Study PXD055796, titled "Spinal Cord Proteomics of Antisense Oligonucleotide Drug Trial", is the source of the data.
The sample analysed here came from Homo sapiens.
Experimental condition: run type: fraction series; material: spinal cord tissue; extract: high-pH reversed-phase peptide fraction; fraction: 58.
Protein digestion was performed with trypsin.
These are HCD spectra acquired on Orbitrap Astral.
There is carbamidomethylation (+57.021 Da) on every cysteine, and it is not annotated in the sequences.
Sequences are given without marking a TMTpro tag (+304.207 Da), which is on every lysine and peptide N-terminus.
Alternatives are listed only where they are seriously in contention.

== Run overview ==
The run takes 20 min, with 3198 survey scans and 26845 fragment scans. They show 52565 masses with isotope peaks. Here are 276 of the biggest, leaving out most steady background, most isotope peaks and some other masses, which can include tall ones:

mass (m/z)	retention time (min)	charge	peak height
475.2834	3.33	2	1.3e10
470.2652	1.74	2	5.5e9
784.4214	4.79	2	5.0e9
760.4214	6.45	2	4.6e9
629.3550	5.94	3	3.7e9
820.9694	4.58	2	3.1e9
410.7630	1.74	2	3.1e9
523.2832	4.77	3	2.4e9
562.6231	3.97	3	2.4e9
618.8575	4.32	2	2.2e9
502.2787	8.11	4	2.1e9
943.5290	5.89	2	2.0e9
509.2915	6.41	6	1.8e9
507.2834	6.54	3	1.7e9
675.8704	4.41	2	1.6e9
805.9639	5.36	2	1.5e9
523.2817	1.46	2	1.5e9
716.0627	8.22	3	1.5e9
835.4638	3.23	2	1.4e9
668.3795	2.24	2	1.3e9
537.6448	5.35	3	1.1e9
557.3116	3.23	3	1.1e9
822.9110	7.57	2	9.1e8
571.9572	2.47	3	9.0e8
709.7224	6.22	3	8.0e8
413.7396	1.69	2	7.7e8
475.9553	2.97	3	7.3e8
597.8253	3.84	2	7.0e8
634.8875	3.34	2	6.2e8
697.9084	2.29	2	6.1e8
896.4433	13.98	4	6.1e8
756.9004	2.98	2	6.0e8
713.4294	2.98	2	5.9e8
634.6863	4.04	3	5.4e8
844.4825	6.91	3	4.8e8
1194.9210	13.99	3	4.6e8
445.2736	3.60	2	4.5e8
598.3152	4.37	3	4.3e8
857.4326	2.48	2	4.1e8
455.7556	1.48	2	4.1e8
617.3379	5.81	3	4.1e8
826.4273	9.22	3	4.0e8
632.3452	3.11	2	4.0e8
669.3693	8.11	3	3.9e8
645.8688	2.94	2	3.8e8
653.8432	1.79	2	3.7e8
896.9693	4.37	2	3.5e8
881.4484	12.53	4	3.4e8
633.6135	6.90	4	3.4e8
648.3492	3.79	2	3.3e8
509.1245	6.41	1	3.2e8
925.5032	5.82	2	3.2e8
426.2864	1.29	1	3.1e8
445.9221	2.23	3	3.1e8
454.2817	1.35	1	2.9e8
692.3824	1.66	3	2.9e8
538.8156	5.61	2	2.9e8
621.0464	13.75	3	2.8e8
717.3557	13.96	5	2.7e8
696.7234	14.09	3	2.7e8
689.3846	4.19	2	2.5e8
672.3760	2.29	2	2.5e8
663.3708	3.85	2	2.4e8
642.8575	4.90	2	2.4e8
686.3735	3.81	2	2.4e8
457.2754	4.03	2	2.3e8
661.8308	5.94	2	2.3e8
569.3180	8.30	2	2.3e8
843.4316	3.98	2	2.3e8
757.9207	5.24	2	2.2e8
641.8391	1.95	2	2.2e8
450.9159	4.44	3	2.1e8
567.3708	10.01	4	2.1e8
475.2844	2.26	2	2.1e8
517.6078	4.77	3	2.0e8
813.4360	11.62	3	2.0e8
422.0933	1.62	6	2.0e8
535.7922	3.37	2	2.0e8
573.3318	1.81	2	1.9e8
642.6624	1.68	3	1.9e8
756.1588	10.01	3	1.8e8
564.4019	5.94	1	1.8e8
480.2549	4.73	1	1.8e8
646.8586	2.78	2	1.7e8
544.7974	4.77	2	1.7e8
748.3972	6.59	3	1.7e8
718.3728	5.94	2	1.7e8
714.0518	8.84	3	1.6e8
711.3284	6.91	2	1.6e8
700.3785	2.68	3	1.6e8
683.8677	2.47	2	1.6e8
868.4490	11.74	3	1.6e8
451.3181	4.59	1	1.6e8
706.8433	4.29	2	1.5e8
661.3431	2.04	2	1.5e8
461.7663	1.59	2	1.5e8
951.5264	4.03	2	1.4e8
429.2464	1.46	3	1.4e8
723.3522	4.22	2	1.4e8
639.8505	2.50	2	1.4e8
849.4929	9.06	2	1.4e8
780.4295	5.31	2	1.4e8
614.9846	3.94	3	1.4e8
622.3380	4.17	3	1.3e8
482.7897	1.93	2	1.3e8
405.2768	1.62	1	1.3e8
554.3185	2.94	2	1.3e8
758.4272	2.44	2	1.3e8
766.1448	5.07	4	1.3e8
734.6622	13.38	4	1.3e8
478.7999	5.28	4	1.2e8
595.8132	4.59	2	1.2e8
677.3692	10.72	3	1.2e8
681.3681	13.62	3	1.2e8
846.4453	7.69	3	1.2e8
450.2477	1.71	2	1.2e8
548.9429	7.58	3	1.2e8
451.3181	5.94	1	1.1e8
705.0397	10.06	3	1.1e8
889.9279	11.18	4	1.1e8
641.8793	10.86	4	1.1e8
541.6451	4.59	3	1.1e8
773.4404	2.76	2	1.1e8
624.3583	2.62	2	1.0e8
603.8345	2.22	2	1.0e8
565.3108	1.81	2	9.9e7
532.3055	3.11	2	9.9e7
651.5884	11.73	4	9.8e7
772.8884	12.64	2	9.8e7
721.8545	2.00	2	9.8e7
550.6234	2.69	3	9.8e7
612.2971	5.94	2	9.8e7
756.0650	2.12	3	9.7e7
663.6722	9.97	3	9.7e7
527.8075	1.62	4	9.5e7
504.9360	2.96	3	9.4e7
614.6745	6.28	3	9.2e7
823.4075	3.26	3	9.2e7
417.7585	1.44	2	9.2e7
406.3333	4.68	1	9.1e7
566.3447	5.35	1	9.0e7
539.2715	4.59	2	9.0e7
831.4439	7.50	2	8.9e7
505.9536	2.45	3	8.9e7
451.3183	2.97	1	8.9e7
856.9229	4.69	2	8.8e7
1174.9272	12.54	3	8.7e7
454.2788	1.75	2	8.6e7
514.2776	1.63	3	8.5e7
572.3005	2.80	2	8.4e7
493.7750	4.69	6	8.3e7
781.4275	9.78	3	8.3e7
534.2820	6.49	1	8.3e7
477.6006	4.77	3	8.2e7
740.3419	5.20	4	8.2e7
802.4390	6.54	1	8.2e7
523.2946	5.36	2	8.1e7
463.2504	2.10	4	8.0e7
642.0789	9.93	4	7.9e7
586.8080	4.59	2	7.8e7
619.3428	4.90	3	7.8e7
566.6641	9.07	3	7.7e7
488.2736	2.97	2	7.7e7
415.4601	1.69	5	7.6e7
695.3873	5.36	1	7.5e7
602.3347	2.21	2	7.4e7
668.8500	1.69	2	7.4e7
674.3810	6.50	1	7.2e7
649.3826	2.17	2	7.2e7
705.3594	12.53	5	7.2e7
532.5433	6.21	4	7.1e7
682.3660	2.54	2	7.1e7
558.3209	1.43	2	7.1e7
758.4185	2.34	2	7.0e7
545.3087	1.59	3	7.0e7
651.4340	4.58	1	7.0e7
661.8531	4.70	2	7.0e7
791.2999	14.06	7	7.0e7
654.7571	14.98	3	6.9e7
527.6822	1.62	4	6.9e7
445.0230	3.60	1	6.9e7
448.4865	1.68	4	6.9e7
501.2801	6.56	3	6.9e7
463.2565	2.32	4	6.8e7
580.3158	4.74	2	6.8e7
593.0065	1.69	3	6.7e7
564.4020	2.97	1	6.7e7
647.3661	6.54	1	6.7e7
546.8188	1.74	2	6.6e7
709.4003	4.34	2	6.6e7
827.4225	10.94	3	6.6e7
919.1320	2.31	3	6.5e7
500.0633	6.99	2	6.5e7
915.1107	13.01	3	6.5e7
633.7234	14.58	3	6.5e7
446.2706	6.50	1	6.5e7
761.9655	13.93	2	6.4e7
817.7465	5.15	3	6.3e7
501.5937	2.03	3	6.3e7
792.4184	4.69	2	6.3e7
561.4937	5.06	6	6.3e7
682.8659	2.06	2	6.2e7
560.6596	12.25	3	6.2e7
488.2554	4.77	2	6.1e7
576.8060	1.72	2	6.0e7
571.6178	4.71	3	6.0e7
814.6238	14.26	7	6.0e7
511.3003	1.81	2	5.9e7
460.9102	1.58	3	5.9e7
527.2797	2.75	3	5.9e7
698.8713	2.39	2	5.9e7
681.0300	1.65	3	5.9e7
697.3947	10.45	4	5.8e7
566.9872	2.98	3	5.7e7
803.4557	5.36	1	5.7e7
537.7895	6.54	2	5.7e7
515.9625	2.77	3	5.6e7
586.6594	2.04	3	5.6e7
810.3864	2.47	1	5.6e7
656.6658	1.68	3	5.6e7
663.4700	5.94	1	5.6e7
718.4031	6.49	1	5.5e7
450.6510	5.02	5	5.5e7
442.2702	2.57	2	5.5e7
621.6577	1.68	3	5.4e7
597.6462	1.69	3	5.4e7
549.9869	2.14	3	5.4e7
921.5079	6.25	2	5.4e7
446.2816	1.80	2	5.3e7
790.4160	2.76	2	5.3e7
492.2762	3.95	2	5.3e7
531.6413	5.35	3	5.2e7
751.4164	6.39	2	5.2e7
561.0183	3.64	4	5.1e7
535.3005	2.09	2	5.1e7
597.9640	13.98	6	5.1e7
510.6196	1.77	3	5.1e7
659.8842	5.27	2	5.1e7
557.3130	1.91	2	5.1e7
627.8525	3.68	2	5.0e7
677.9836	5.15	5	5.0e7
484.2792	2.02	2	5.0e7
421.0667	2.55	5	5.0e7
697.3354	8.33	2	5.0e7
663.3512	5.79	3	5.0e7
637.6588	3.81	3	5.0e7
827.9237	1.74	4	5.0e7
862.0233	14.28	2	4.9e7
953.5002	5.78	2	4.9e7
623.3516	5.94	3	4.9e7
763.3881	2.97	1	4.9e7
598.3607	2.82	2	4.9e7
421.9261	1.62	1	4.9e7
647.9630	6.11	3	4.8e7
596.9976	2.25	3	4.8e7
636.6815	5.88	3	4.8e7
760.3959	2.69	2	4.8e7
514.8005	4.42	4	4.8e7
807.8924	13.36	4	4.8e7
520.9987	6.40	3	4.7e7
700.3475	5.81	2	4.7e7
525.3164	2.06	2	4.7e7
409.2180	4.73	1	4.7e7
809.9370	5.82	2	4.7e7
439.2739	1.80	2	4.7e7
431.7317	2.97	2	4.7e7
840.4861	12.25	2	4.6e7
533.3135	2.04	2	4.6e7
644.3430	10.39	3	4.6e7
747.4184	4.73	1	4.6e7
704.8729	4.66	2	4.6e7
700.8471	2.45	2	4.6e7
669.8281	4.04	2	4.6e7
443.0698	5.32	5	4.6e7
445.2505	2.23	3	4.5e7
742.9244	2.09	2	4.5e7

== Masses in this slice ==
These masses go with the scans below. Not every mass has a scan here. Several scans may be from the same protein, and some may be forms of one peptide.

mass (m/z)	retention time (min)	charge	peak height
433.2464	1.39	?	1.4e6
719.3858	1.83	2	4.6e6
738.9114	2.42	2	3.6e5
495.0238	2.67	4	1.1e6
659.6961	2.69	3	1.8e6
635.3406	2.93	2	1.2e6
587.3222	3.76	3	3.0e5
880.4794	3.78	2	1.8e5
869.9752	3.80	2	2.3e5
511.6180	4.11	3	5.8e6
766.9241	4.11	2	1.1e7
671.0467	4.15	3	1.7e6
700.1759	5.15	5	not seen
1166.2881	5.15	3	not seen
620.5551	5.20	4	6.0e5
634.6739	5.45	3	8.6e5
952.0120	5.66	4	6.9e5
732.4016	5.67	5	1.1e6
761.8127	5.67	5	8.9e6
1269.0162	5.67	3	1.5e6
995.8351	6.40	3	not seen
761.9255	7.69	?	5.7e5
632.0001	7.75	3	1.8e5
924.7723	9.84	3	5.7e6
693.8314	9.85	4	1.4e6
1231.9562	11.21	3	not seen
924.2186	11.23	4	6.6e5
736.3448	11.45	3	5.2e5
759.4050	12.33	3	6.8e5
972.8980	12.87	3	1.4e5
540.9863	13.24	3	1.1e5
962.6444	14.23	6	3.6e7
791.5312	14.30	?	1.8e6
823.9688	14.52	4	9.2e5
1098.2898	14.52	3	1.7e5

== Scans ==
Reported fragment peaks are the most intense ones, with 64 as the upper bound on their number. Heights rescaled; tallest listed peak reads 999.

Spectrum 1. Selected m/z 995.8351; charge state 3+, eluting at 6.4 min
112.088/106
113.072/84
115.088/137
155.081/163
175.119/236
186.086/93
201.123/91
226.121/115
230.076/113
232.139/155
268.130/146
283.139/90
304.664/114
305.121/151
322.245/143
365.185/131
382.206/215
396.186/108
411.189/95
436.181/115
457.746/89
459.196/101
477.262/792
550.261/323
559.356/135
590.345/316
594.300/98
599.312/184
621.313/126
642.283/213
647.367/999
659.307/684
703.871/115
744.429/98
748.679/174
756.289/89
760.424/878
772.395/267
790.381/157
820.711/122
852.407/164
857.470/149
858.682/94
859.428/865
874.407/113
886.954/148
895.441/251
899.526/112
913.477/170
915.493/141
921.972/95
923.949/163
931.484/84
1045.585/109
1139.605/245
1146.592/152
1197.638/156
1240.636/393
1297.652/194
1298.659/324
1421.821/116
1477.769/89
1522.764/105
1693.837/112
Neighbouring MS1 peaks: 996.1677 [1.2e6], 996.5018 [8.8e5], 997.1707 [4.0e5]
Matches:
1. GDIGPP[+15.9949]GPQGPP[+15.9949]GPQGPNGLSIP[+15.9949]GEQGR	more likely than not
2. GDIGP[+15.9949]PGPQGPP[+15.9949]GPQGPNGLSIP[+15.9949]GEQGR	less likely
What each peak is (first sequence): y1 = 175.119 | y2 = 232.139 | y6 = 659.307 | y7 = 772.395 | y8 = 859.428 | y12 = 1240.636 | y13 = 1297.652 | y15 = 1522.764 | y16^2 = 790.381 | y18^2 = 895.441 | y19^2 = 923.949 | b2 = 477.262 | b3 = 590.345 | b4 = 647.367 | b5 = 744.429 | b6 = 857.470 | b9 = 1139.605 | y6-NH3 = 642.283 | GP internal = 155.081 | QG internal = 186.086 | LS internal = 201.123 | GPP[+15.9949] internal = 268.130 | GPQ internal = 283.139 | PNGL internal = 382.206 | P[+15.9949]GPQ internal = 396.186 | PP[+15.9949]GPQG internal = 550.261 | immonium R-NH3 = 112.088

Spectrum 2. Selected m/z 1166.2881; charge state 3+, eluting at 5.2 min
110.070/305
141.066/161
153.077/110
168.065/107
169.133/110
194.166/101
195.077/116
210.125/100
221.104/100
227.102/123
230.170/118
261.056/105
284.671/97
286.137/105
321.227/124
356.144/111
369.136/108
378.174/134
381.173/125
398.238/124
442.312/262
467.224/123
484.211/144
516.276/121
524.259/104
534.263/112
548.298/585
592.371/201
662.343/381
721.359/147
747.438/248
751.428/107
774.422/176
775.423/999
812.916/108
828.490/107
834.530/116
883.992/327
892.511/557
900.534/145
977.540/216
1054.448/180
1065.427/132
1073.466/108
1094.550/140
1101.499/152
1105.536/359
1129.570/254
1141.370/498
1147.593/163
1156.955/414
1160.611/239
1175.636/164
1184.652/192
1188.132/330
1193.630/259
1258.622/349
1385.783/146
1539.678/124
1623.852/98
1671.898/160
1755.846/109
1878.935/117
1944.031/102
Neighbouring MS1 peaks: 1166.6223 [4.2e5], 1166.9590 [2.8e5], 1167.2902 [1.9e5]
Matches:
1. AGDNIPEEQPVASTPTTVSDGENKK	highly likely
What each peak is: y2^2 = 442.312 | y5^2 = 592.371 | y7 = 1385.783 | y11^2 = 892.511 | b3 = 548.298 | b4 = 662.343 | b5 = 775.423 | b9 = 1258.622 | y11-NH3^2 = 883.992 | y13-H2O^2 = 977.540 | y17-NH3^2 = 1175.636 | precursor-NH3^3 = 1160.611 | STP internal = 286.137 | PEE internal = 356.144

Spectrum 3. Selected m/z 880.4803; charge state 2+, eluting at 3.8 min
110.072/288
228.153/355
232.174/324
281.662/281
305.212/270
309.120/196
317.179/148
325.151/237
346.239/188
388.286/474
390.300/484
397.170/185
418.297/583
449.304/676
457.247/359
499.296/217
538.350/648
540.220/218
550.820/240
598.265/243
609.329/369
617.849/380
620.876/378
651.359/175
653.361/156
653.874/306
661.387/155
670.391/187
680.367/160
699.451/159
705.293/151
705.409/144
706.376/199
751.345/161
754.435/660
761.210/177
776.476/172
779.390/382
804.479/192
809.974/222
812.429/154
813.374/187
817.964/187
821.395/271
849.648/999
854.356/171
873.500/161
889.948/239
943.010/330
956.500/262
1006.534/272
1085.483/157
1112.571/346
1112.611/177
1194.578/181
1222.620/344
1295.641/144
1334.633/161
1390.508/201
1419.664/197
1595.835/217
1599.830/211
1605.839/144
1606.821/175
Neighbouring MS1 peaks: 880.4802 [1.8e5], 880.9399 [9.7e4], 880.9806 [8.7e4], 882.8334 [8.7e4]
Matches:
1. ITEGVSDTN[+0.9840]SK	almost certain
What each peak is: y2 = 538.350 | y8 = 1112.571 | b1 = 418.297 | b4 = 705.409 | b5 = 804.479 | b7 = 1006.534 | b9 = 1222.620 | b6-H2O = 873.500 | a1 = 390.300 | a5 = 776.476 | cleaved tag = 305.212

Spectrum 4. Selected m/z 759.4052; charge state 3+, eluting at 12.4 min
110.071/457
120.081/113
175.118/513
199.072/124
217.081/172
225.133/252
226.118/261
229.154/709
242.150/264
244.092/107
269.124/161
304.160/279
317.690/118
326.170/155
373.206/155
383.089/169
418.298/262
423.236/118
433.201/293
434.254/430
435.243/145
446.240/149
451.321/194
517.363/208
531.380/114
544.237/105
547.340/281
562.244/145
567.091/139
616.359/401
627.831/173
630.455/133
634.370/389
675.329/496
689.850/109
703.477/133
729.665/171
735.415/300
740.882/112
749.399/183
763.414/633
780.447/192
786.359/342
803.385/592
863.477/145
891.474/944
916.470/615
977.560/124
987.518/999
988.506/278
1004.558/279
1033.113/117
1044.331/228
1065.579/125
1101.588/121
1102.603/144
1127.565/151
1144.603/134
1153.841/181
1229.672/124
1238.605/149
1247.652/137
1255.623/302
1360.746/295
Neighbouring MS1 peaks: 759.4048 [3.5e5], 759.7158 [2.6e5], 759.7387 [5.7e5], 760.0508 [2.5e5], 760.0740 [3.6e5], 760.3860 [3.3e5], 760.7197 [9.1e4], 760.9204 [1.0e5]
Matches:
1. ELSEQIQ[+0.9840]RALQLEEER	highly likely
What each peak is: y1 = 175.118 | y2 = 304.160 | y3 = 433.201 | y4 = 562.244 | y5 = 675.329 | y6 = 803.385 | y7 = 916.470 | y8 = 987.518 | b1 = 434.254 | b2 = 547.340 | b3 = 634.370 | b4 = 763.414 | b5 = 891.474 | b6 = 1004.558 | b9 = 1360.746 | y4-H2O = 544.237 | y6-NH3 = 786.359 | y10-NH3 = 1255.623 | y10-H2O^2 = 627.831 | b3-H2O = 616.359 | a4 = 735.415 | a5 = 863.477 | SE-H2O internal = 199.072 | SE internal = 217.081 | QI internal = 242.150

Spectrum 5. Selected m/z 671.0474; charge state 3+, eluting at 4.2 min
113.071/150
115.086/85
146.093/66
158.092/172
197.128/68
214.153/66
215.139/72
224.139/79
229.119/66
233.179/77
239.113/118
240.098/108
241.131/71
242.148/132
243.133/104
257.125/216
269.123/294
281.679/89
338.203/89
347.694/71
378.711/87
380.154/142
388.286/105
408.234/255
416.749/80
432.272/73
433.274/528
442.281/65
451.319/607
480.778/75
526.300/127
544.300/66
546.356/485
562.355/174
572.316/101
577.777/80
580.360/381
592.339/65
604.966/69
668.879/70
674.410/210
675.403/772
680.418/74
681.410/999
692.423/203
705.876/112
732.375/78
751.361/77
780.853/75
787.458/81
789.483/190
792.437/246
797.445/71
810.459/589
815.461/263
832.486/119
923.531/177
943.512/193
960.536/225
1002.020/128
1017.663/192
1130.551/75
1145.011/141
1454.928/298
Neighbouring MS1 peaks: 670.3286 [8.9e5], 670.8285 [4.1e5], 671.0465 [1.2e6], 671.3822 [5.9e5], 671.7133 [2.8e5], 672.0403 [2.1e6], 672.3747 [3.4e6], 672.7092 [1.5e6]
Matches:
1. QLER[+0.9840]QQLETEK	highly likely
What each peak is: y1 = 451.319 | y2 = 580.360 | y3 = 681.410 | y4 = 810.459 | y5 = 923.531 | y6^2 = 526.300 | y8^2 = 668.879 | b1 = 433.274 | b2 = 546.356 | b3 = 675.403 | b4 = 832.486 | b4^2 = 416.749 | b5 = 960.536 | b5^2 = 480.778 | y2-H2O = 562.355 | y2-H2O^2 = 281.679 | y4-H2O = 792.437 | b4-NH3 = 815.461 | b4-NH3^2 = 408.234 | b5-NH3 = 943.512 | b7-H2O^2 = 592.339 | QL-CO internal = 214.153 | LE-CO internal = 215.139 | QL internal = 242.148 | LE internal = 243.133 | QQ internal = 257.125

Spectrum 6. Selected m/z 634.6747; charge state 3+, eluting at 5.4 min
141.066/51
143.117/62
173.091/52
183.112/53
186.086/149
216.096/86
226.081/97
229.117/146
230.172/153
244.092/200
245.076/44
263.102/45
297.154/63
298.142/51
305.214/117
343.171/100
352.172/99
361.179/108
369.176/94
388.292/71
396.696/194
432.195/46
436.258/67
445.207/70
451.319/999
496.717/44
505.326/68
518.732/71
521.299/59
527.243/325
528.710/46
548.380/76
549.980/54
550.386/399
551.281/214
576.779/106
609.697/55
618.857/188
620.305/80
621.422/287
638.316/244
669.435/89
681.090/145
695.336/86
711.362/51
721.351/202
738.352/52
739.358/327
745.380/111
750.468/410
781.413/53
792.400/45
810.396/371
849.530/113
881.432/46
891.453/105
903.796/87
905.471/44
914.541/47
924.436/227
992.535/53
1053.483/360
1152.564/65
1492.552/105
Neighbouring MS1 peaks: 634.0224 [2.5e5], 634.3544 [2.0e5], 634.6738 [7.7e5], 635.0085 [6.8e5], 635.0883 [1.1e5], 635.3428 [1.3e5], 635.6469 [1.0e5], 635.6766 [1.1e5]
Matches:
1. MDSTANEVEAVK	almost certain
What each peak is: y1 = 451.319 | y2 = 550.386 | y3 = 621.422 | y4 = 750.468 | y5 = 849.530 | b1 = 436.258 | b2 = 551.281 | b3 = 638.316 | b4 = 739.358 | b5 = 810.396 | b6 = 924.436 | b7 = 1053.483 | b8 = 1152.564 | b3-H2O = 620.305 | b4-H2O = 721.351 | b5-H2O = 792.400 | a4 = 711.362 | TA internal = 173.091 | AN internal = 186.086 | NE-CO internal = 216.096 | NE-H2O internal = 226.081 | EV internal = 229.117 | NE internal = 244.092 | cleaved tag = 305.214

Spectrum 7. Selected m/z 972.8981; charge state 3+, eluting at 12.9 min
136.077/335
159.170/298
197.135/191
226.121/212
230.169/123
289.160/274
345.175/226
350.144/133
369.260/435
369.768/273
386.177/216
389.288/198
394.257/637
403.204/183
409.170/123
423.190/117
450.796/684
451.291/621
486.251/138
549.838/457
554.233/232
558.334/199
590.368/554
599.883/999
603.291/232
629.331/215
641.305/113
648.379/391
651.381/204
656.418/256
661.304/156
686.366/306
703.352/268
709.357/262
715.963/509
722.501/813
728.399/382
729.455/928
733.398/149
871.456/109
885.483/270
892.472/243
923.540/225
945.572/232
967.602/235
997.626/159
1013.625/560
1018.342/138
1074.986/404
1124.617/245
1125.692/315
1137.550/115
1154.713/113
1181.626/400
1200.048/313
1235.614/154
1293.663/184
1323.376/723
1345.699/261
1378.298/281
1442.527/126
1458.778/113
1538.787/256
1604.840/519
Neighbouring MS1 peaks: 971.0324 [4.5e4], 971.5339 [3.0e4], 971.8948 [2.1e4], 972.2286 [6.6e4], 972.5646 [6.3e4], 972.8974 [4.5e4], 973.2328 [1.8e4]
Matches:
1. KYPTVLFIYGGPQVQLVNNR selected as M+2	almost certain
What each peak is: y2 = 289.160 | y3 = 403.204 | y10 = 1124.617 | y11 = 1181.626 | y14 = 1604.840 | b1^2 = 369.260 | b2^2 = 450.796 | b3 = 997.626 | b4^2 = 549.838 | b7^2 = 729.455 | y3-NH3 = 386.177 | b5-H2O^2 = 590.368 | immonium Y = 136.077

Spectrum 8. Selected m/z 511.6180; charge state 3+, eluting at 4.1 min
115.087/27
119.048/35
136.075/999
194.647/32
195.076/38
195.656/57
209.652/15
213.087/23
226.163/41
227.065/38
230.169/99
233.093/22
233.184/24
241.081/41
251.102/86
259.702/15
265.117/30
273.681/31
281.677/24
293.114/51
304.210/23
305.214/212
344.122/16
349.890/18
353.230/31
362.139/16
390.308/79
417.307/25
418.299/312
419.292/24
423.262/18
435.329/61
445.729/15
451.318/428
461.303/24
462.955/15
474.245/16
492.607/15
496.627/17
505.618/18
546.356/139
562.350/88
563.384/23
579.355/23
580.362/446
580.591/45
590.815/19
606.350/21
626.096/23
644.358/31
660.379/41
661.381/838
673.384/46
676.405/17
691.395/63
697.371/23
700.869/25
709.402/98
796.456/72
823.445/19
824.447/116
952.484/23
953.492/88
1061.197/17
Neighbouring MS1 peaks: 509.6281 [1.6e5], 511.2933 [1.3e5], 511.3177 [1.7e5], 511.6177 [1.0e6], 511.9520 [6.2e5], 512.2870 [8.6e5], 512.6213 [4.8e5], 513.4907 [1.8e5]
Matches:
1. LQDYEEK	almost certain
What each peak is: y1 = 451.318 | y1^2 = 226.163 | y2 = 580.362 | y3 = 709.402 | b1 = 418.299 | b2 = 546.356 | b3 = 661.381 | b4 = 824.447 | b5 = 953.492 | y2-H2O = 562.350 | y2-H2O^2 = 281.677 | y3-H2O = 691.395 | b3-NH3 = 644.358 | a1 = 390.308 | a4 = 796.456 | precursor-H2O^3 = 505.618 | YE-CO internal = 265.117 | YE internal = 293.114 | immonium Y = 136.075 | cleaved tag = 305.214

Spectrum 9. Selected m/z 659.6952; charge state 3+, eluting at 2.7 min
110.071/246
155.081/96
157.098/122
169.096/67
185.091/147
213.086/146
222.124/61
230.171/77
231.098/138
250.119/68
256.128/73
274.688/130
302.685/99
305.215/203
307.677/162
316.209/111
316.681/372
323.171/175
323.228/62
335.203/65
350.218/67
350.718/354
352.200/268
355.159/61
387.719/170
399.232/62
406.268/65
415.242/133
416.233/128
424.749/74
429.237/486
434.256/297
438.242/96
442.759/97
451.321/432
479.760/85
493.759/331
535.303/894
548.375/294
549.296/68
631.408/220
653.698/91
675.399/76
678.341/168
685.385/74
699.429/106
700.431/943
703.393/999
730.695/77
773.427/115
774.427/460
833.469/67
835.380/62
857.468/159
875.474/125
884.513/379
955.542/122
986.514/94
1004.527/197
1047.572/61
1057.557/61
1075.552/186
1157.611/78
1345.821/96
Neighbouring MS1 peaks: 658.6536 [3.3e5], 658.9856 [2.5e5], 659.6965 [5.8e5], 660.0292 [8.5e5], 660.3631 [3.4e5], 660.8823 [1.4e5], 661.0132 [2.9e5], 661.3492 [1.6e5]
Matches:
1. ETPAATEAPSST[-18.0106]PK	highly likely
What each peak is: y1 = 451.321 | y2 = 548.375 | y2^2 = 274.688 | y3 = 631.408 | y3^2 = 316.209 | b1 = 434.256 | b2 = 535.303 | b4 = 703.393 | b5 = 774.427 | b6 = 875.474 | b7 = 1004.527 | b8 = 1075.552 | y4-H2O = 700.431 | y4-H2O^2 = 350.718 | y6-H2O = 884.513 | y6-H2O^2 = 442.759 | y7-H2O = 955.542 | b4-H2O = 685.385 | b6-H2O = 857.468 | b7-H2O = 986.514 | b8-H2O = 1057.557 | a1 = 406.268 | a4 = 675.399 | precursor-H2O^3 = 653.698 | PS-CO internal = 157.098 | PA internal = 169.096 | PS internal = 185.091 | TE-H2O internal = 213.086 | TE internal = 231.098 | APS internal = 256.128 | PSST[-18.0106] internal = 355.159 | cleaved tag = 305.215

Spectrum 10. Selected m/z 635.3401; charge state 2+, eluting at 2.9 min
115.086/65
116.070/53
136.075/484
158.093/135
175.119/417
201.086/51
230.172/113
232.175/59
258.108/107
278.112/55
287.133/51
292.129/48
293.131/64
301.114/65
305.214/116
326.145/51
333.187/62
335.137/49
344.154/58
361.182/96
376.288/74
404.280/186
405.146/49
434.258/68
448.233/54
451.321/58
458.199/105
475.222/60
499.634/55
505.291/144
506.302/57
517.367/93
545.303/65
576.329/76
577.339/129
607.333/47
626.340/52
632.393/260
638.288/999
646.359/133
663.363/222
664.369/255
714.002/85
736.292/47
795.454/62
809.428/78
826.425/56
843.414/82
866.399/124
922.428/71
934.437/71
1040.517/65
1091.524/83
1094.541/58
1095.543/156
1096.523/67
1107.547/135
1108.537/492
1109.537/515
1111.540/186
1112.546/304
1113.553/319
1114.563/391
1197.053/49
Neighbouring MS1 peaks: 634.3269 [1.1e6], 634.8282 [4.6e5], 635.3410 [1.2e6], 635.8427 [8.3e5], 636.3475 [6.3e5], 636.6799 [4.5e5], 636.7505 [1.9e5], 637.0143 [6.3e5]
Matches:
1. VIDYNGER	almost certain
What each peak is: y1 = 175.119 | y3 = 361.182 | y4 = 475.222 | y5 = 638.288 | y7 = 866.399 | b1 = 404.280 | b2 = 517.367 | b3 = 632.393 | b4 = 795.454 | y1-NH3 = 158.093 | y2-NH3 = 287.133 | y3-NH3 = 344.154 | y4-NH3 = 458.199 | y6-NH3 = 736.292 | a1 = 376.288 | precursor-H2O^2 = 626.340 | NGE internal = 301.114 | YNG internal = 335.137 | immonium Y = 136.075 | cleaved tag = 305.214

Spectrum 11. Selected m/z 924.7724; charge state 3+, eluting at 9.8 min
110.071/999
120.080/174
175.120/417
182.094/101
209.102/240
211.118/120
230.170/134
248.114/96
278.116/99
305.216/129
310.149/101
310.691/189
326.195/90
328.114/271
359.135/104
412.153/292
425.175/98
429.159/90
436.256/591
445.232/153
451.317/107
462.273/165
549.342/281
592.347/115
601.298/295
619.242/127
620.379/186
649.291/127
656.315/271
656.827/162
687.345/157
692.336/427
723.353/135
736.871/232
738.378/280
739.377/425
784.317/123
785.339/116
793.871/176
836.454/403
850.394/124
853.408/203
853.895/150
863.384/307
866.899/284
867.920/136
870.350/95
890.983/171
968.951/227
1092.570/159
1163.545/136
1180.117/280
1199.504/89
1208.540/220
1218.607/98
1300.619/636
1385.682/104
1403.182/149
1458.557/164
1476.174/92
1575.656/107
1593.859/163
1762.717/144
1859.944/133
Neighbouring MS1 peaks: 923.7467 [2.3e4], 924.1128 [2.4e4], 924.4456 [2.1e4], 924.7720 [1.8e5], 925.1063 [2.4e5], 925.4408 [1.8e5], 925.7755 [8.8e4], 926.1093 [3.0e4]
Matches:
1. MIATDPDDTHAYNVADFESLSR	highly likely
What each peak is: y1 = 175.120 | y4 = 462.273 | y6 = 738.378 | y7 = 853.408 | y11 = 1300.619 | y17^2 = 968.951 | b1 = 436.256 | b2 = 549.342 | b3 = 620.379 | b5 = 836.454 | y15-H2O^2 = 853.895 | b10-H2O^2 = 692.336 | b13-NH3^2 = 866.899 | HA internal = 209.102 | YN internal = 278.116 | DPD internal = 328.114 | immonium H = 110.071 | immonium F = 120.080 | cleaved tag = 305.216

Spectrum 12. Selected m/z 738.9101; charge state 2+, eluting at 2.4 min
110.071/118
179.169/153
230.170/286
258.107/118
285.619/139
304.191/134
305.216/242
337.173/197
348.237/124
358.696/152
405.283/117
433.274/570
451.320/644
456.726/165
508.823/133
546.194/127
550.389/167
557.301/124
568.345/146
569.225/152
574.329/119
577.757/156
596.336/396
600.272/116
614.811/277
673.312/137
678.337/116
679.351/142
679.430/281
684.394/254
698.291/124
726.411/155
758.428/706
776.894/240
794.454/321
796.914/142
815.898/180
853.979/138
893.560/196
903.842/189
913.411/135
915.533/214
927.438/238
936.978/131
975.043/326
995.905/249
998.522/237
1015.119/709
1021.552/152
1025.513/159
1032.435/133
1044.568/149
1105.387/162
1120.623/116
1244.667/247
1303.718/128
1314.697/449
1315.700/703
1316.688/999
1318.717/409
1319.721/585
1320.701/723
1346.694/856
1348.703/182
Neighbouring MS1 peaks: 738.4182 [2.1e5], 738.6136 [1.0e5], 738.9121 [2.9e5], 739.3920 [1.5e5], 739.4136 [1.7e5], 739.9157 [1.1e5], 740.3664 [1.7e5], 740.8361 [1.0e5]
Matches:
1. QYSDEVK	almost certain
What each peak is: y1 = 451.320 | y2 = 550.389 | y3 = 679.430 | y4 = 794.454 | b1 = 433.274 | b2 = 596.336 | b5 = 927.438 | a1 = 405.283 | a2 = 568.345 | cleaved tag = 305.216

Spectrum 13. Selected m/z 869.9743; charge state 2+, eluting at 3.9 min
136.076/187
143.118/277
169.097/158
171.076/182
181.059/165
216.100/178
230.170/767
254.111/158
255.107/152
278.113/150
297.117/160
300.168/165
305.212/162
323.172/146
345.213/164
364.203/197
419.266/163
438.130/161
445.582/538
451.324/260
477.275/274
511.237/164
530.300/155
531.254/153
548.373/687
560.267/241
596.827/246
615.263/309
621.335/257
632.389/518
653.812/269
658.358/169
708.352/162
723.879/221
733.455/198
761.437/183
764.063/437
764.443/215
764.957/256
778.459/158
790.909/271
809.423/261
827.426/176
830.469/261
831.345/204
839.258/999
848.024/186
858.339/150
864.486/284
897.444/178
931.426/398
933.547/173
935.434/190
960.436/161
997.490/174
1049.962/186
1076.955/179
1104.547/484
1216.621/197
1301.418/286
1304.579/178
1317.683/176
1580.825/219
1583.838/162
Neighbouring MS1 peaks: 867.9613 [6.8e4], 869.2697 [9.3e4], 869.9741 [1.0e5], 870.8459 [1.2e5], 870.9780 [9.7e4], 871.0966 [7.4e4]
Matches:
1. VLDENDNSPK	almost certain
What each peak is: y1 = 451.324 | y2 = 548.373 | y5 = 864.486 | b3 = 632.389 | b4 = 761.437 | b7 = 1104.547 | y9-H2O = 1317.683 | cleaved tag = 305.212

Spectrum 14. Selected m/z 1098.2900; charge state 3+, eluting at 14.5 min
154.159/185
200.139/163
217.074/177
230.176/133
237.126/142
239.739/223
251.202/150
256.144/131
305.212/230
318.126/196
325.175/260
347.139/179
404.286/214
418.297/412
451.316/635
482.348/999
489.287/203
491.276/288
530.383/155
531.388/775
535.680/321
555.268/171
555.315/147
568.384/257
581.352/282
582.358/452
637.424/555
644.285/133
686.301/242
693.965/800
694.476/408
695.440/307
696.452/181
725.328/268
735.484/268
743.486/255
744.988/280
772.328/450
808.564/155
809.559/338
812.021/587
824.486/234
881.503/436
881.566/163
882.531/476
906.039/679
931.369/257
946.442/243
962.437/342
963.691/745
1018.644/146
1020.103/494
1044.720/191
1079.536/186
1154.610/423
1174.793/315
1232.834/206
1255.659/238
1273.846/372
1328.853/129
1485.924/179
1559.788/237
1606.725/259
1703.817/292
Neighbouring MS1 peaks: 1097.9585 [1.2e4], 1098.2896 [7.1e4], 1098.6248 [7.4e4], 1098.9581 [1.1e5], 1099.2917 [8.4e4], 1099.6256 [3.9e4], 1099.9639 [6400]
Matches:
1. LLKPGGVLTYCNLTSWGELMK	almost certain
What each peak is: y1 = 451.316 | y2 = 582.358 | y3 = 695.440 | y4 = 824.486 | y5 = 881.503 | y7 = 1154.610 | y8 = 1255.659 | b1 = 418.297 | b2 = 531.388 | b3 = 963.691 | b3^2 = 482.348 | b6 = 1174.793 | b7 = 1273.846 | b7^2 = 637.424 | b8^2 = 693.965 | b11^2 = 906.039 | y16-H2O^2 = 1079.536 | b9-H2O^2 = 735.484 | cleaved tag = 305.212

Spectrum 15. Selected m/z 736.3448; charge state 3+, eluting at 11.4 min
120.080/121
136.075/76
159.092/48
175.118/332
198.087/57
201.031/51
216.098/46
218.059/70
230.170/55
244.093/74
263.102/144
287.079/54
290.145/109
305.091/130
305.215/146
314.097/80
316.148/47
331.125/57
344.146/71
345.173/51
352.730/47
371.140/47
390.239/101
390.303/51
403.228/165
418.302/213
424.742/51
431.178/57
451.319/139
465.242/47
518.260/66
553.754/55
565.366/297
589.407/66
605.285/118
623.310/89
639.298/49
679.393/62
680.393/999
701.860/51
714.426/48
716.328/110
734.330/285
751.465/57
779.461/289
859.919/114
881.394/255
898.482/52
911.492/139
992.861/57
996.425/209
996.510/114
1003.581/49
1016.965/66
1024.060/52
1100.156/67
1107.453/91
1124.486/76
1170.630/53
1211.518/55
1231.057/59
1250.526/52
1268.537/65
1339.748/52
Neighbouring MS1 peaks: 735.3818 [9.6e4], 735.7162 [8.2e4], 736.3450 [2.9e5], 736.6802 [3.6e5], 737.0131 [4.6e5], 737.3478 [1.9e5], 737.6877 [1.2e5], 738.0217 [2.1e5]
Matches:
1. LFDVCGSQDFESDLDR	almost certain
What each peak is: y1 = 175.118 | y2 = 290.145 | y3 = 403.228 | y4 = 518.260 | y5 = 605.285 | y6 = 734.330 | y7 = 881.394 | y8 = 996.425 | y9 = 1124.486 | y10 = 1211.518 | y11 = 1268.537 | b1 = 418.302 | b2 = 565.366 | b3 = 680.393 | b4 = 779.461 | b6 = 996.510 | y6-H2O = 716.328 | y9-NH3 = 1107.453 | y11-H2O = 1250.526 | a1 = 390.303 | a4 = 751.465 | SQ-H2O internal = 198.087 | SQ internal = 216.098 | CG internal = 218.059 | QD internal = 244.093 | FD internal = 263.102 | CGS-H2O internal = 287.079 | CGS internal = 305.091 | SDL internal = 316.148 | SQD internal = 331.125 | DLD internal = 344.146 | SDLD internal = 431.178 | immonium F = 120.080 | cleaved tag = 305.215

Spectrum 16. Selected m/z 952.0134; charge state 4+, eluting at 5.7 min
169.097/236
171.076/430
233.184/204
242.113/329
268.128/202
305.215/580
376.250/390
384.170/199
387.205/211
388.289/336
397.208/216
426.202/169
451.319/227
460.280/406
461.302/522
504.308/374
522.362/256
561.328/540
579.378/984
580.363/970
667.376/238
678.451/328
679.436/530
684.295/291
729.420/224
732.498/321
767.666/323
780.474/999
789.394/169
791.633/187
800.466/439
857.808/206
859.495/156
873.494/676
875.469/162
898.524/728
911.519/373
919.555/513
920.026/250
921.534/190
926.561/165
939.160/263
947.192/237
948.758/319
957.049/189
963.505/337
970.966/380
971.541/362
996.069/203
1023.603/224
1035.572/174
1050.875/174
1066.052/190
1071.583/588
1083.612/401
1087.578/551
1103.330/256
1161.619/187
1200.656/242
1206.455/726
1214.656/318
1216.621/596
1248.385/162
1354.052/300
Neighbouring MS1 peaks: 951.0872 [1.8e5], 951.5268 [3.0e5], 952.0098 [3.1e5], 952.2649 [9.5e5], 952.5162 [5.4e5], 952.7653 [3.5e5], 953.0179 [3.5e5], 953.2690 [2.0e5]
Matches:
1. AQGPAASAEEPKPVEAPAANSDQTVTVKE	highly likely
What each peak is: y2 = 580.363 | y3 = 679.436 | y4 = 780.474 | b1 = 376.250 | b2 = 504.308 | b3 = 561.328 | b5 = 729.420 | b6 = 800.466 | b9 = 1087.578 | b10 = 1216.621 | b12^2 = 873.494 | b14^2 = 971.541 | b16^2 = 1071.583 | PVEA internal = 397.208 | VTVK internal = 732.498 | PKPVEA internal = 926.561 | cleaved tag = 305.215

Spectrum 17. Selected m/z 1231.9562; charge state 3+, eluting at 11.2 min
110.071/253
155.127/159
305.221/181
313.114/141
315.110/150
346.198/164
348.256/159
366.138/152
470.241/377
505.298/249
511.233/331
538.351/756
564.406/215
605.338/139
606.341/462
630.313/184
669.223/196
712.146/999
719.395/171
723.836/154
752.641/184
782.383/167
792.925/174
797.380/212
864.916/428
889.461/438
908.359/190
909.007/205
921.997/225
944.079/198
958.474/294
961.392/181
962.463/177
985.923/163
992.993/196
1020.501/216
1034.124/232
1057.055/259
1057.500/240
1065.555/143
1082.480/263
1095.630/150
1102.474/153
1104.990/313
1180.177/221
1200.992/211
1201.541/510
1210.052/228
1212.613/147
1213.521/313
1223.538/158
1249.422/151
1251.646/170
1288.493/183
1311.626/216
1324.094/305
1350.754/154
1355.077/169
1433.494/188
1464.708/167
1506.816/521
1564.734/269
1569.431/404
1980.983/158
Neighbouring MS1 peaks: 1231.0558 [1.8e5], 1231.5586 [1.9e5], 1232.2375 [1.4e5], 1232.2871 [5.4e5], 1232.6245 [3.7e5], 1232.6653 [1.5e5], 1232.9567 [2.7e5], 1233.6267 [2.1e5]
Matches:
1. EATPGEMENSITPGCPVIGVVNDNSEQLK	highly likely
What each peak is: y2 = 564.406 | y8 = 1251.646 | y11 = 1506.816 | y17^2 = 1065.555 | b2 = 505.298 | b3 = 606.341 | b6 = 889.461 | b7 = 1020.501 | b12 = 1564.734 | y17-NH3^2 = 1057.055

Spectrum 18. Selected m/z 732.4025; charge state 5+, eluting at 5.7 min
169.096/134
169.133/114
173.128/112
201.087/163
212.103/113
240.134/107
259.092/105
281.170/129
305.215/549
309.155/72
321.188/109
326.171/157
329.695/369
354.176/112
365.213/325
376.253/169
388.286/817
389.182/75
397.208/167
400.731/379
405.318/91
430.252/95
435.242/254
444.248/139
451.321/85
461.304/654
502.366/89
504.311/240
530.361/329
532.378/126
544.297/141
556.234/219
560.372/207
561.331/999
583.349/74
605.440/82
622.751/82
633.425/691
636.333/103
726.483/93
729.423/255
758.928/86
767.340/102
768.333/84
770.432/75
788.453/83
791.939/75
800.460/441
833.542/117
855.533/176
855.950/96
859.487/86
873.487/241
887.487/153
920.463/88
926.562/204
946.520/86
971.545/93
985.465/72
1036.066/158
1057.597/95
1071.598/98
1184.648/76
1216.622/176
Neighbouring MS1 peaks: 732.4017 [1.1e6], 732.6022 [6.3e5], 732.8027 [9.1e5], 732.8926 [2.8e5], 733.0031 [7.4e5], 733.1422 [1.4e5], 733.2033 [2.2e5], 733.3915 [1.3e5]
Matches:
1. AQGPAASAEEPKPVEAPAANSDQTVT[-18.0106]VK	about even
What each peak is: y1 = 451.321 | y3 = 633.425 | y5 = 833.542 | y12^2 = 758.928 | b1 = 376.253 | b2 = 504.311 | b3 = 561.331 | b5 = 729.423 | b6 = 800.460 | b7 = 887.487 | b10 = 1216.622 | b12^2 = 873.487 | b14^2 = 971.545 | b15^2 = 1036.066 | b16^2 = 1071.598 | y2-H2O = 532.378 | PAA internal = 240.134 | PVE internal = 326.171 | QGPA internal = 354.176 | PVEA internal = 397.208 | PAANSD internal = 556.234 | PKPV internal = 726.483 | EEPK internal = 788.453 | PKPVE internal = 855.533 | PKPVEA internal = 926.562 | cleaved tag = 305.215

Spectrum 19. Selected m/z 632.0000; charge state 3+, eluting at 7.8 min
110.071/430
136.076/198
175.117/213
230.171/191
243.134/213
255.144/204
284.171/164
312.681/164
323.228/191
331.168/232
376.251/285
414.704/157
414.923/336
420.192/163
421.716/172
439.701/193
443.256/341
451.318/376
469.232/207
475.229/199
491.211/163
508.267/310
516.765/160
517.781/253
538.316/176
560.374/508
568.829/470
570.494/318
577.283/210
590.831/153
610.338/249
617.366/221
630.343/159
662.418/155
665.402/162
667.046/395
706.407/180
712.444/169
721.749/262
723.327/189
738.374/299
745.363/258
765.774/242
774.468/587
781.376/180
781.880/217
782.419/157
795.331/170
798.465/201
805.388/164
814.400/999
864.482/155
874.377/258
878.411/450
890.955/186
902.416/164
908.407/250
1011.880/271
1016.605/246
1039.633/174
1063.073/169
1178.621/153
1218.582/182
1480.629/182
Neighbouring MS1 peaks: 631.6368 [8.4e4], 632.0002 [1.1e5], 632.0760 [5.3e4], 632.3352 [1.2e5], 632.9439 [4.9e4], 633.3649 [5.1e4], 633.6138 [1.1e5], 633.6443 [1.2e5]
Matches:
1. AALVDLEPGTM[+15.9949]DSVR	about even
What each peak is: y1 = 175.117 | y8 = 878.411 | y8^2 = 439.701 | b1 = 376.251 | b3 = 560.374 | b5 = 774.468 | b7 = 1016.605 | y8-CH4SO = 814.400

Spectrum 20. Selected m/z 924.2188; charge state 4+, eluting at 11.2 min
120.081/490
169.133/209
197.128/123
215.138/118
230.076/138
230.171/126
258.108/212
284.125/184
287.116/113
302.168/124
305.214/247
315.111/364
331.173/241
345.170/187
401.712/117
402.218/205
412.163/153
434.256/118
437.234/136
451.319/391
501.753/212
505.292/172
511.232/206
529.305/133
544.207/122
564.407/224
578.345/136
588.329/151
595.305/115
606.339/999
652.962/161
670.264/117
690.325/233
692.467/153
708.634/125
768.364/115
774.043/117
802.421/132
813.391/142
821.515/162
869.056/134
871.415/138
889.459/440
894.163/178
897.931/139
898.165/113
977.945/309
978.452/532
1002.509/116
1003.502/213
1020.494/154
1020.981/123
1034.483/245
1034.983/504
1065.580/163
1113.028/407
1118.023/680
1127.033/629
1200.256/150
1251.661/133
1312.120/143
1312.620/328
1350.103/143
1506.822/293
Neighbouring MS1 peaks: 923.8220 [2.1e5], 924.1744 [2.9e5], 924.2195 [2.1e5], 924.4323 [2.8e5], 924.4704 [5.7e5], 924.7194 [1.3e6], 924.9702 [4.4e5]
Same neutral mass as scan 17, at another charge and at about the same time. Shared peaks include that scan's b2, b3, b6, b7, y2, y8 and y11.
Matches:
1. EATPGEMENSITPGCPVIGVVNDNSEQLK	highly likely
What each peak is: y1 = 451.319 | y2 = 564.407 | y3 = 692.467 | y4 = 821.515 | y8 = 1251.661 | y11 = 1506.822 | y17^2 = 1065.580 | b1 = 434.256 | b2 = 505.292 | b3 = 606.339 | b6 = 889.459 | b7 = 1020.494 | b3-H2O = 588.329 | a3 = 578.345 | PGE internal = 284.125 | PGC internal = 315.111 | PGCP internal = 412.163 | PGCPV internal = 511.232 | PGEME internal = 544.207 | cleaved tag = 305.214

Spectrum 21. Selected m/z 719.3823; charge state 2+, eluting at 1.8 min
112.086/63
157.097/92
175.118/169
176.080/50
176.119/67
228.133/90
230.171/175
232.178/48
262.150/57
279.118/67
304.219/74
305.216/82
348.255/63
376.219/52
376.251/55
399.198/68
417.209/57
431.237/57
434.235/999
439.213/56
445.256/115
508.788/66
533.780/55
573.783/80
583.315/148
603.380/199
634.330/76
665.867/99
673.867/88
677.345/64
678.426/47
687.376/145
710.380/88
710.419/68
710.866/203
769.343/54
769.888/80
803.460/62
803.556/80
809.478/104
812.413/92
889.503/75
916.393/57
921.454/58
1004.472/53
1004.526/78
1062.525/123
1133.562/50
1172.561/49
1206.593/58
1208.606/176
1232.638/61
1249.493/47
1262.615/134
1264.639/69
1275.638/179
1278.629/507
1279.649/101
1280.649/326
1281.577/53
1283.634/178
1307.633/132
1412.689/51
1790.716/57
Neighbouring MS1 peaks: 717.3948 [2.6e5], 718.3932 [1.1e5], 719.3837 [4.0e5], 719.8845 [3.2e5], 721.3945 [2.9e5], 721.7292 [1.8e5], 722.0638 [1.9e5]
Matches:
1. ANITNADSATR	almost certain
What each peak is: y1 = 175.118 | y4 = 434.235 | y10 = 1062.525 | b1 = 376.251 | b3 = 603.380 | b6 = 889.503 | b7 = 1004.526 | y4-NH3 = 417.209 | a1 = 348.255 | precursor-H2O^2 = 710.380 | precursor-NH3^2 = 710.866 | immonium R-NH3 = 112.086 | cleaved tag = 305.216

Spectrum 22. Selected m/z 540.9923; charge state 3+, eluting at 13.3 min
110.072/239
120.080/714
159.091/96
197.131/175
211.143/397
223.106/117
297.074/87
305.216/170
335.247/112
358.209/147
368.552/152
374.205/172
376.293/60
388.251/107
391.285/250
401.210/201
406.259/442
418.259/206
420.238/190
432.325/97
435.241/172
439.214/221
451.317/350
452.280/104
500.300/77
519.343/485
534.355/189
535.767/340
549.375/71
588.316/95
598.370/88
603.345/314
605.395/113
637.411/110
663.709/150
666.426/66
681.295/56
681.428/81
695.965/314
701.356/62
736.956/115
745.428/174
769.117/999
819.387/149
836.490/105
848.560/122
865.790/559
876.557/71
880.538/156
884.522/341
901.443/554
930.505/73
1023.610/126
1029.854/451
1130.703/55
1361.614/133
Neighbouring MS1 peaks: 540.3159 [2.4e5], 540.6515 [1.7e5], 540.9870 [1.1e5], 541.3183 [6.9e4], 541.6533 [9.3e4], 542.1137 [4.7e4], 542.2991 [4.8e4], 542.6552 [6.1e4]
Matches:
1. TIFPLFM[+15.9949]K	more likely than not
What each peak is: y1 = 451.317 | y3 = 745.428 | b1 = 406.259 | b2 = 519.343 | b3 = 666.426 | b5 = 876.557 | b6 = 1023.610 | y2-CH4SO = 534.355 | IFP internal = 358.209 | immonium F = 120.080

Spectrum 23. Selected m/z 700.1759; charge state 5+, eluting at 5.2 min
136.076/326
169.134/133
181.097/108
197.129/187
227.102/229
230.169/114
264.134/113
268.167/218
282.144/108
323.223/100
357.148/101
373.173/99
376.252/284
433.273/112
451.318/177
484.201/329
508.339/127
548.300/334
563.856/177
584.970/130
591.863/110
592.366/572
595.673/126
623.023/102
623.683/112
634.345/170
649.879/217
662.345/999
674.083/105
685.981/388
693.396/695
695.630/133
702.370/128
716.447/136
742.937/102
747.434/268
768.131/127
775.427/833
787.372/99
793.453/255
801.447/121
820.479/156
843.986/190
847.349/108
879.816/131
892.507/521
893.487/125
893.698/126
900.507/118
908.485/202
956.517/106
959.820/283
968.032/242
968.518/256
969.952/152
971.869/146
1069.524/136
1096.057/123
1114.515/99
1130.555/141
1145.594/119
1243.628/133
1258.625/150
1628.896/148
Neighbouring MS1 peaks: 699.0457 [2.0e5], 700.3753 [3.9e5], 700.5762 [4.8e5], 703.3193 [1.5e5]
Same neutral mass as scan 2, in a different charge state and at about the same time. Shared peaks include that scan's b3, b4, b5, b9, y5^2 and y11^2.
Matches:
1. AGDNIPEEQPVASTPTTVSDGENKK	almost certain
What each peak is: y1 = 451.318 | y4^2 = 563.856 | y5^2 = 592.366 | y6^2 = 649.879 | y7^2 = 693.396 | y8^2 = 742.937 | y9^2 = 793.453 | y10^2 = 843.986 | y11^2 = 892.507 | b1 = 376.252 | b2 = 433.273 | b3 = 548.300 | b4 = 662.345 | b5 = 775.427 | b8 = 1130.555 | b9 = 1258.625 | a4 = 634.345 | a5 = 747.434 | PV-CO internal = 169.134 | PV internal = 197.129 | PE internal = 227.102 | PVA internal = 268.167 | PEEQ internal = 484.201

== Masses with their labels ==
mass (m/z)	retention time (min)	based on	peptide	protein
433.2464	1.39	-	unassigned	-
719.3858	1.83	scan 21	ANITNADSATR	STOM
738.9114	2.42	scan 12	QYSDEVK	COL12A1
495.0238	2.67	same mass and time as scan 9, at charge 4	ETPAATEAPSST[-18.0106]PK	BASP1
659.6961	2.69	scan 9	ETPAATEAPSST[-18.0106]PK	BASP1
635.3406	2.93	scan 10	VIDYNGER	P4HB
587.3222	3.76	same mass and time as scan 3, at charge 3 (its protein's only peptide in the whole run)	ITEGVSDTN[+0.9840]SK	UEVLD (rests on one peptide)
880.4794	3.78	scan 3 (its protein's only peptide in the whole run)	ITEGVSDTN[+0.9840]SK	UEVLD (rests on one peptide)
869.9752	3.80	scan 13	VLDENDNSPK	PCDH9
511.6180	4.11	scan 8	LQDYEEK	EZR
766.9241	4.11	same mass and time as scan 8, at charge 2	LQDYEEK	EZR
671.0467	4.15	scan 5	QLER[+0.9840]QQLETEK	EZR
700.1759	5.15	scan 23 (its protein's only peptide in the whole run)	AGDNIPEEQPVASTPTTVSDGENKK	TMX2 (rests on one peptide)
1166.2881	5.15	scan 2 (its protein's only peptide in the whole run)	AGDNIPEEQPVASTPTTVSDGENKK	TMX2 (rests on one peptide)
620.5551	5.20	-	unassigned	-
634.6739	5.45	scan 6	MDSTANEVEAVK	P4HB
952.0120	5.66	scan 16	AQGPAASAEEPKPVEAPAANSDQTVTVKE	BASP1
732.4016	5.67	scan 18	AQGPAASAEEPKPVEAPAANSDQTVT[-18.0106]VK (only a guess)	BASP1, if the peptide is right
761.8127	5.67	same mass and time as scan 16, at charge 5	AQGPAASAEEPKPVEAPAANSDQTVTVKE	BASP1
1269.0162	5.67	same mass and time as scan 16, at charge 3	AQGPAASAEEPKPVEAPAANSDQTVTVKE	BASP1
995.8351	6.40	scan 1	GDIGPP[+15.9949]GPQGPP[+15.9949]GPQGPNGLSIP[+15.9949]GEQGR (uncertain)	COL12A1, if the peptide is right
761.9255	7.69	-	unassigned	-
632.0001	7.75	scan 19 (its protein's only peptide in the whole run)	AALVDLEPGTM[+15.9949]DSVR (only a guess)	TUBB6, if the peptide is right (rests on one peptide)
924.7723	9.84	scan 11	MIATDPDDTHAYNVADFESLSR	COL12A1
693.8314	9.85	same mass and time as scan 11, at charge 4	MIATDPDDTHAYNVADFESLSR	COL12A1
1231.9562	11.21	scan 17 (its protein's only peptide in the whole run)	EATPGEMENSITPGCPVIGVVNDNSEQLK	MAP4 (rests on one peptide)
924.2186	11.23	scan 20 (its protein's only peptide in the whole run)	EATPGEMENSITPGCPVIGVVNDNSEQLK	MAP4 (rests on one peptide)
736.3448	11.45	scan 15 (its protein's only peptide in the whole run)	LFDVCGSQDFESDLDR	RAD50 (rests on one peptide)
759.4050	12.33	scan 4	ELSEQIQ[+0.9840]RALQLEEER	EZR
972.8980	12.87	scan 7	KYPTVLFIYGGPQVQLVNNR selected as M+2	DPP8
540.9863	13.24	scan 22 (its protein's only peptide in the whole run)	TIFPLFM[+15.9949]K (uncertain)	CTNNBL1, if the peptide is right (rests on one peptide)
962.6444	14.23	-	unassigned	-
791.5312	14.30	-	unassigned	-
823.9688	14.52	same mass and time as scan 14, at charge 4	LLKPGGVLTYCNLTSWGELMK	GAMT
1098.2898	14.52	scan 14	LLKPGGVLTYCNLTSWGELMK	GAMT

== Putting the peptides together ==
- Scans 4, 5 and 8: 3 peptides of Ezrin (EZR, P15311). These scans cover residues 317-327, 351-357 and 364-379 of its 586 residues.
- Scans 6 and 10: 2 peptides of Protein disulfide-isomerase (P4HB, P07237). These scans cover residues 425-436 and 454-461 of its 508 residues.
- Scans 9 and 16: 2 peptides of Brain acid soluble protein 1 (BASP1, P80723). These scans cover residues 185-227 of its 227 residues. Scan 18 may belong here too.
- Scans 11 and 12: 2 peptides of Collagen alpha-1(XII) chain (COL12A1, Q99715). These scans cover residues 1345-1366 and 2367-2373 of its 3063 residues. Scan 1 may belong here too.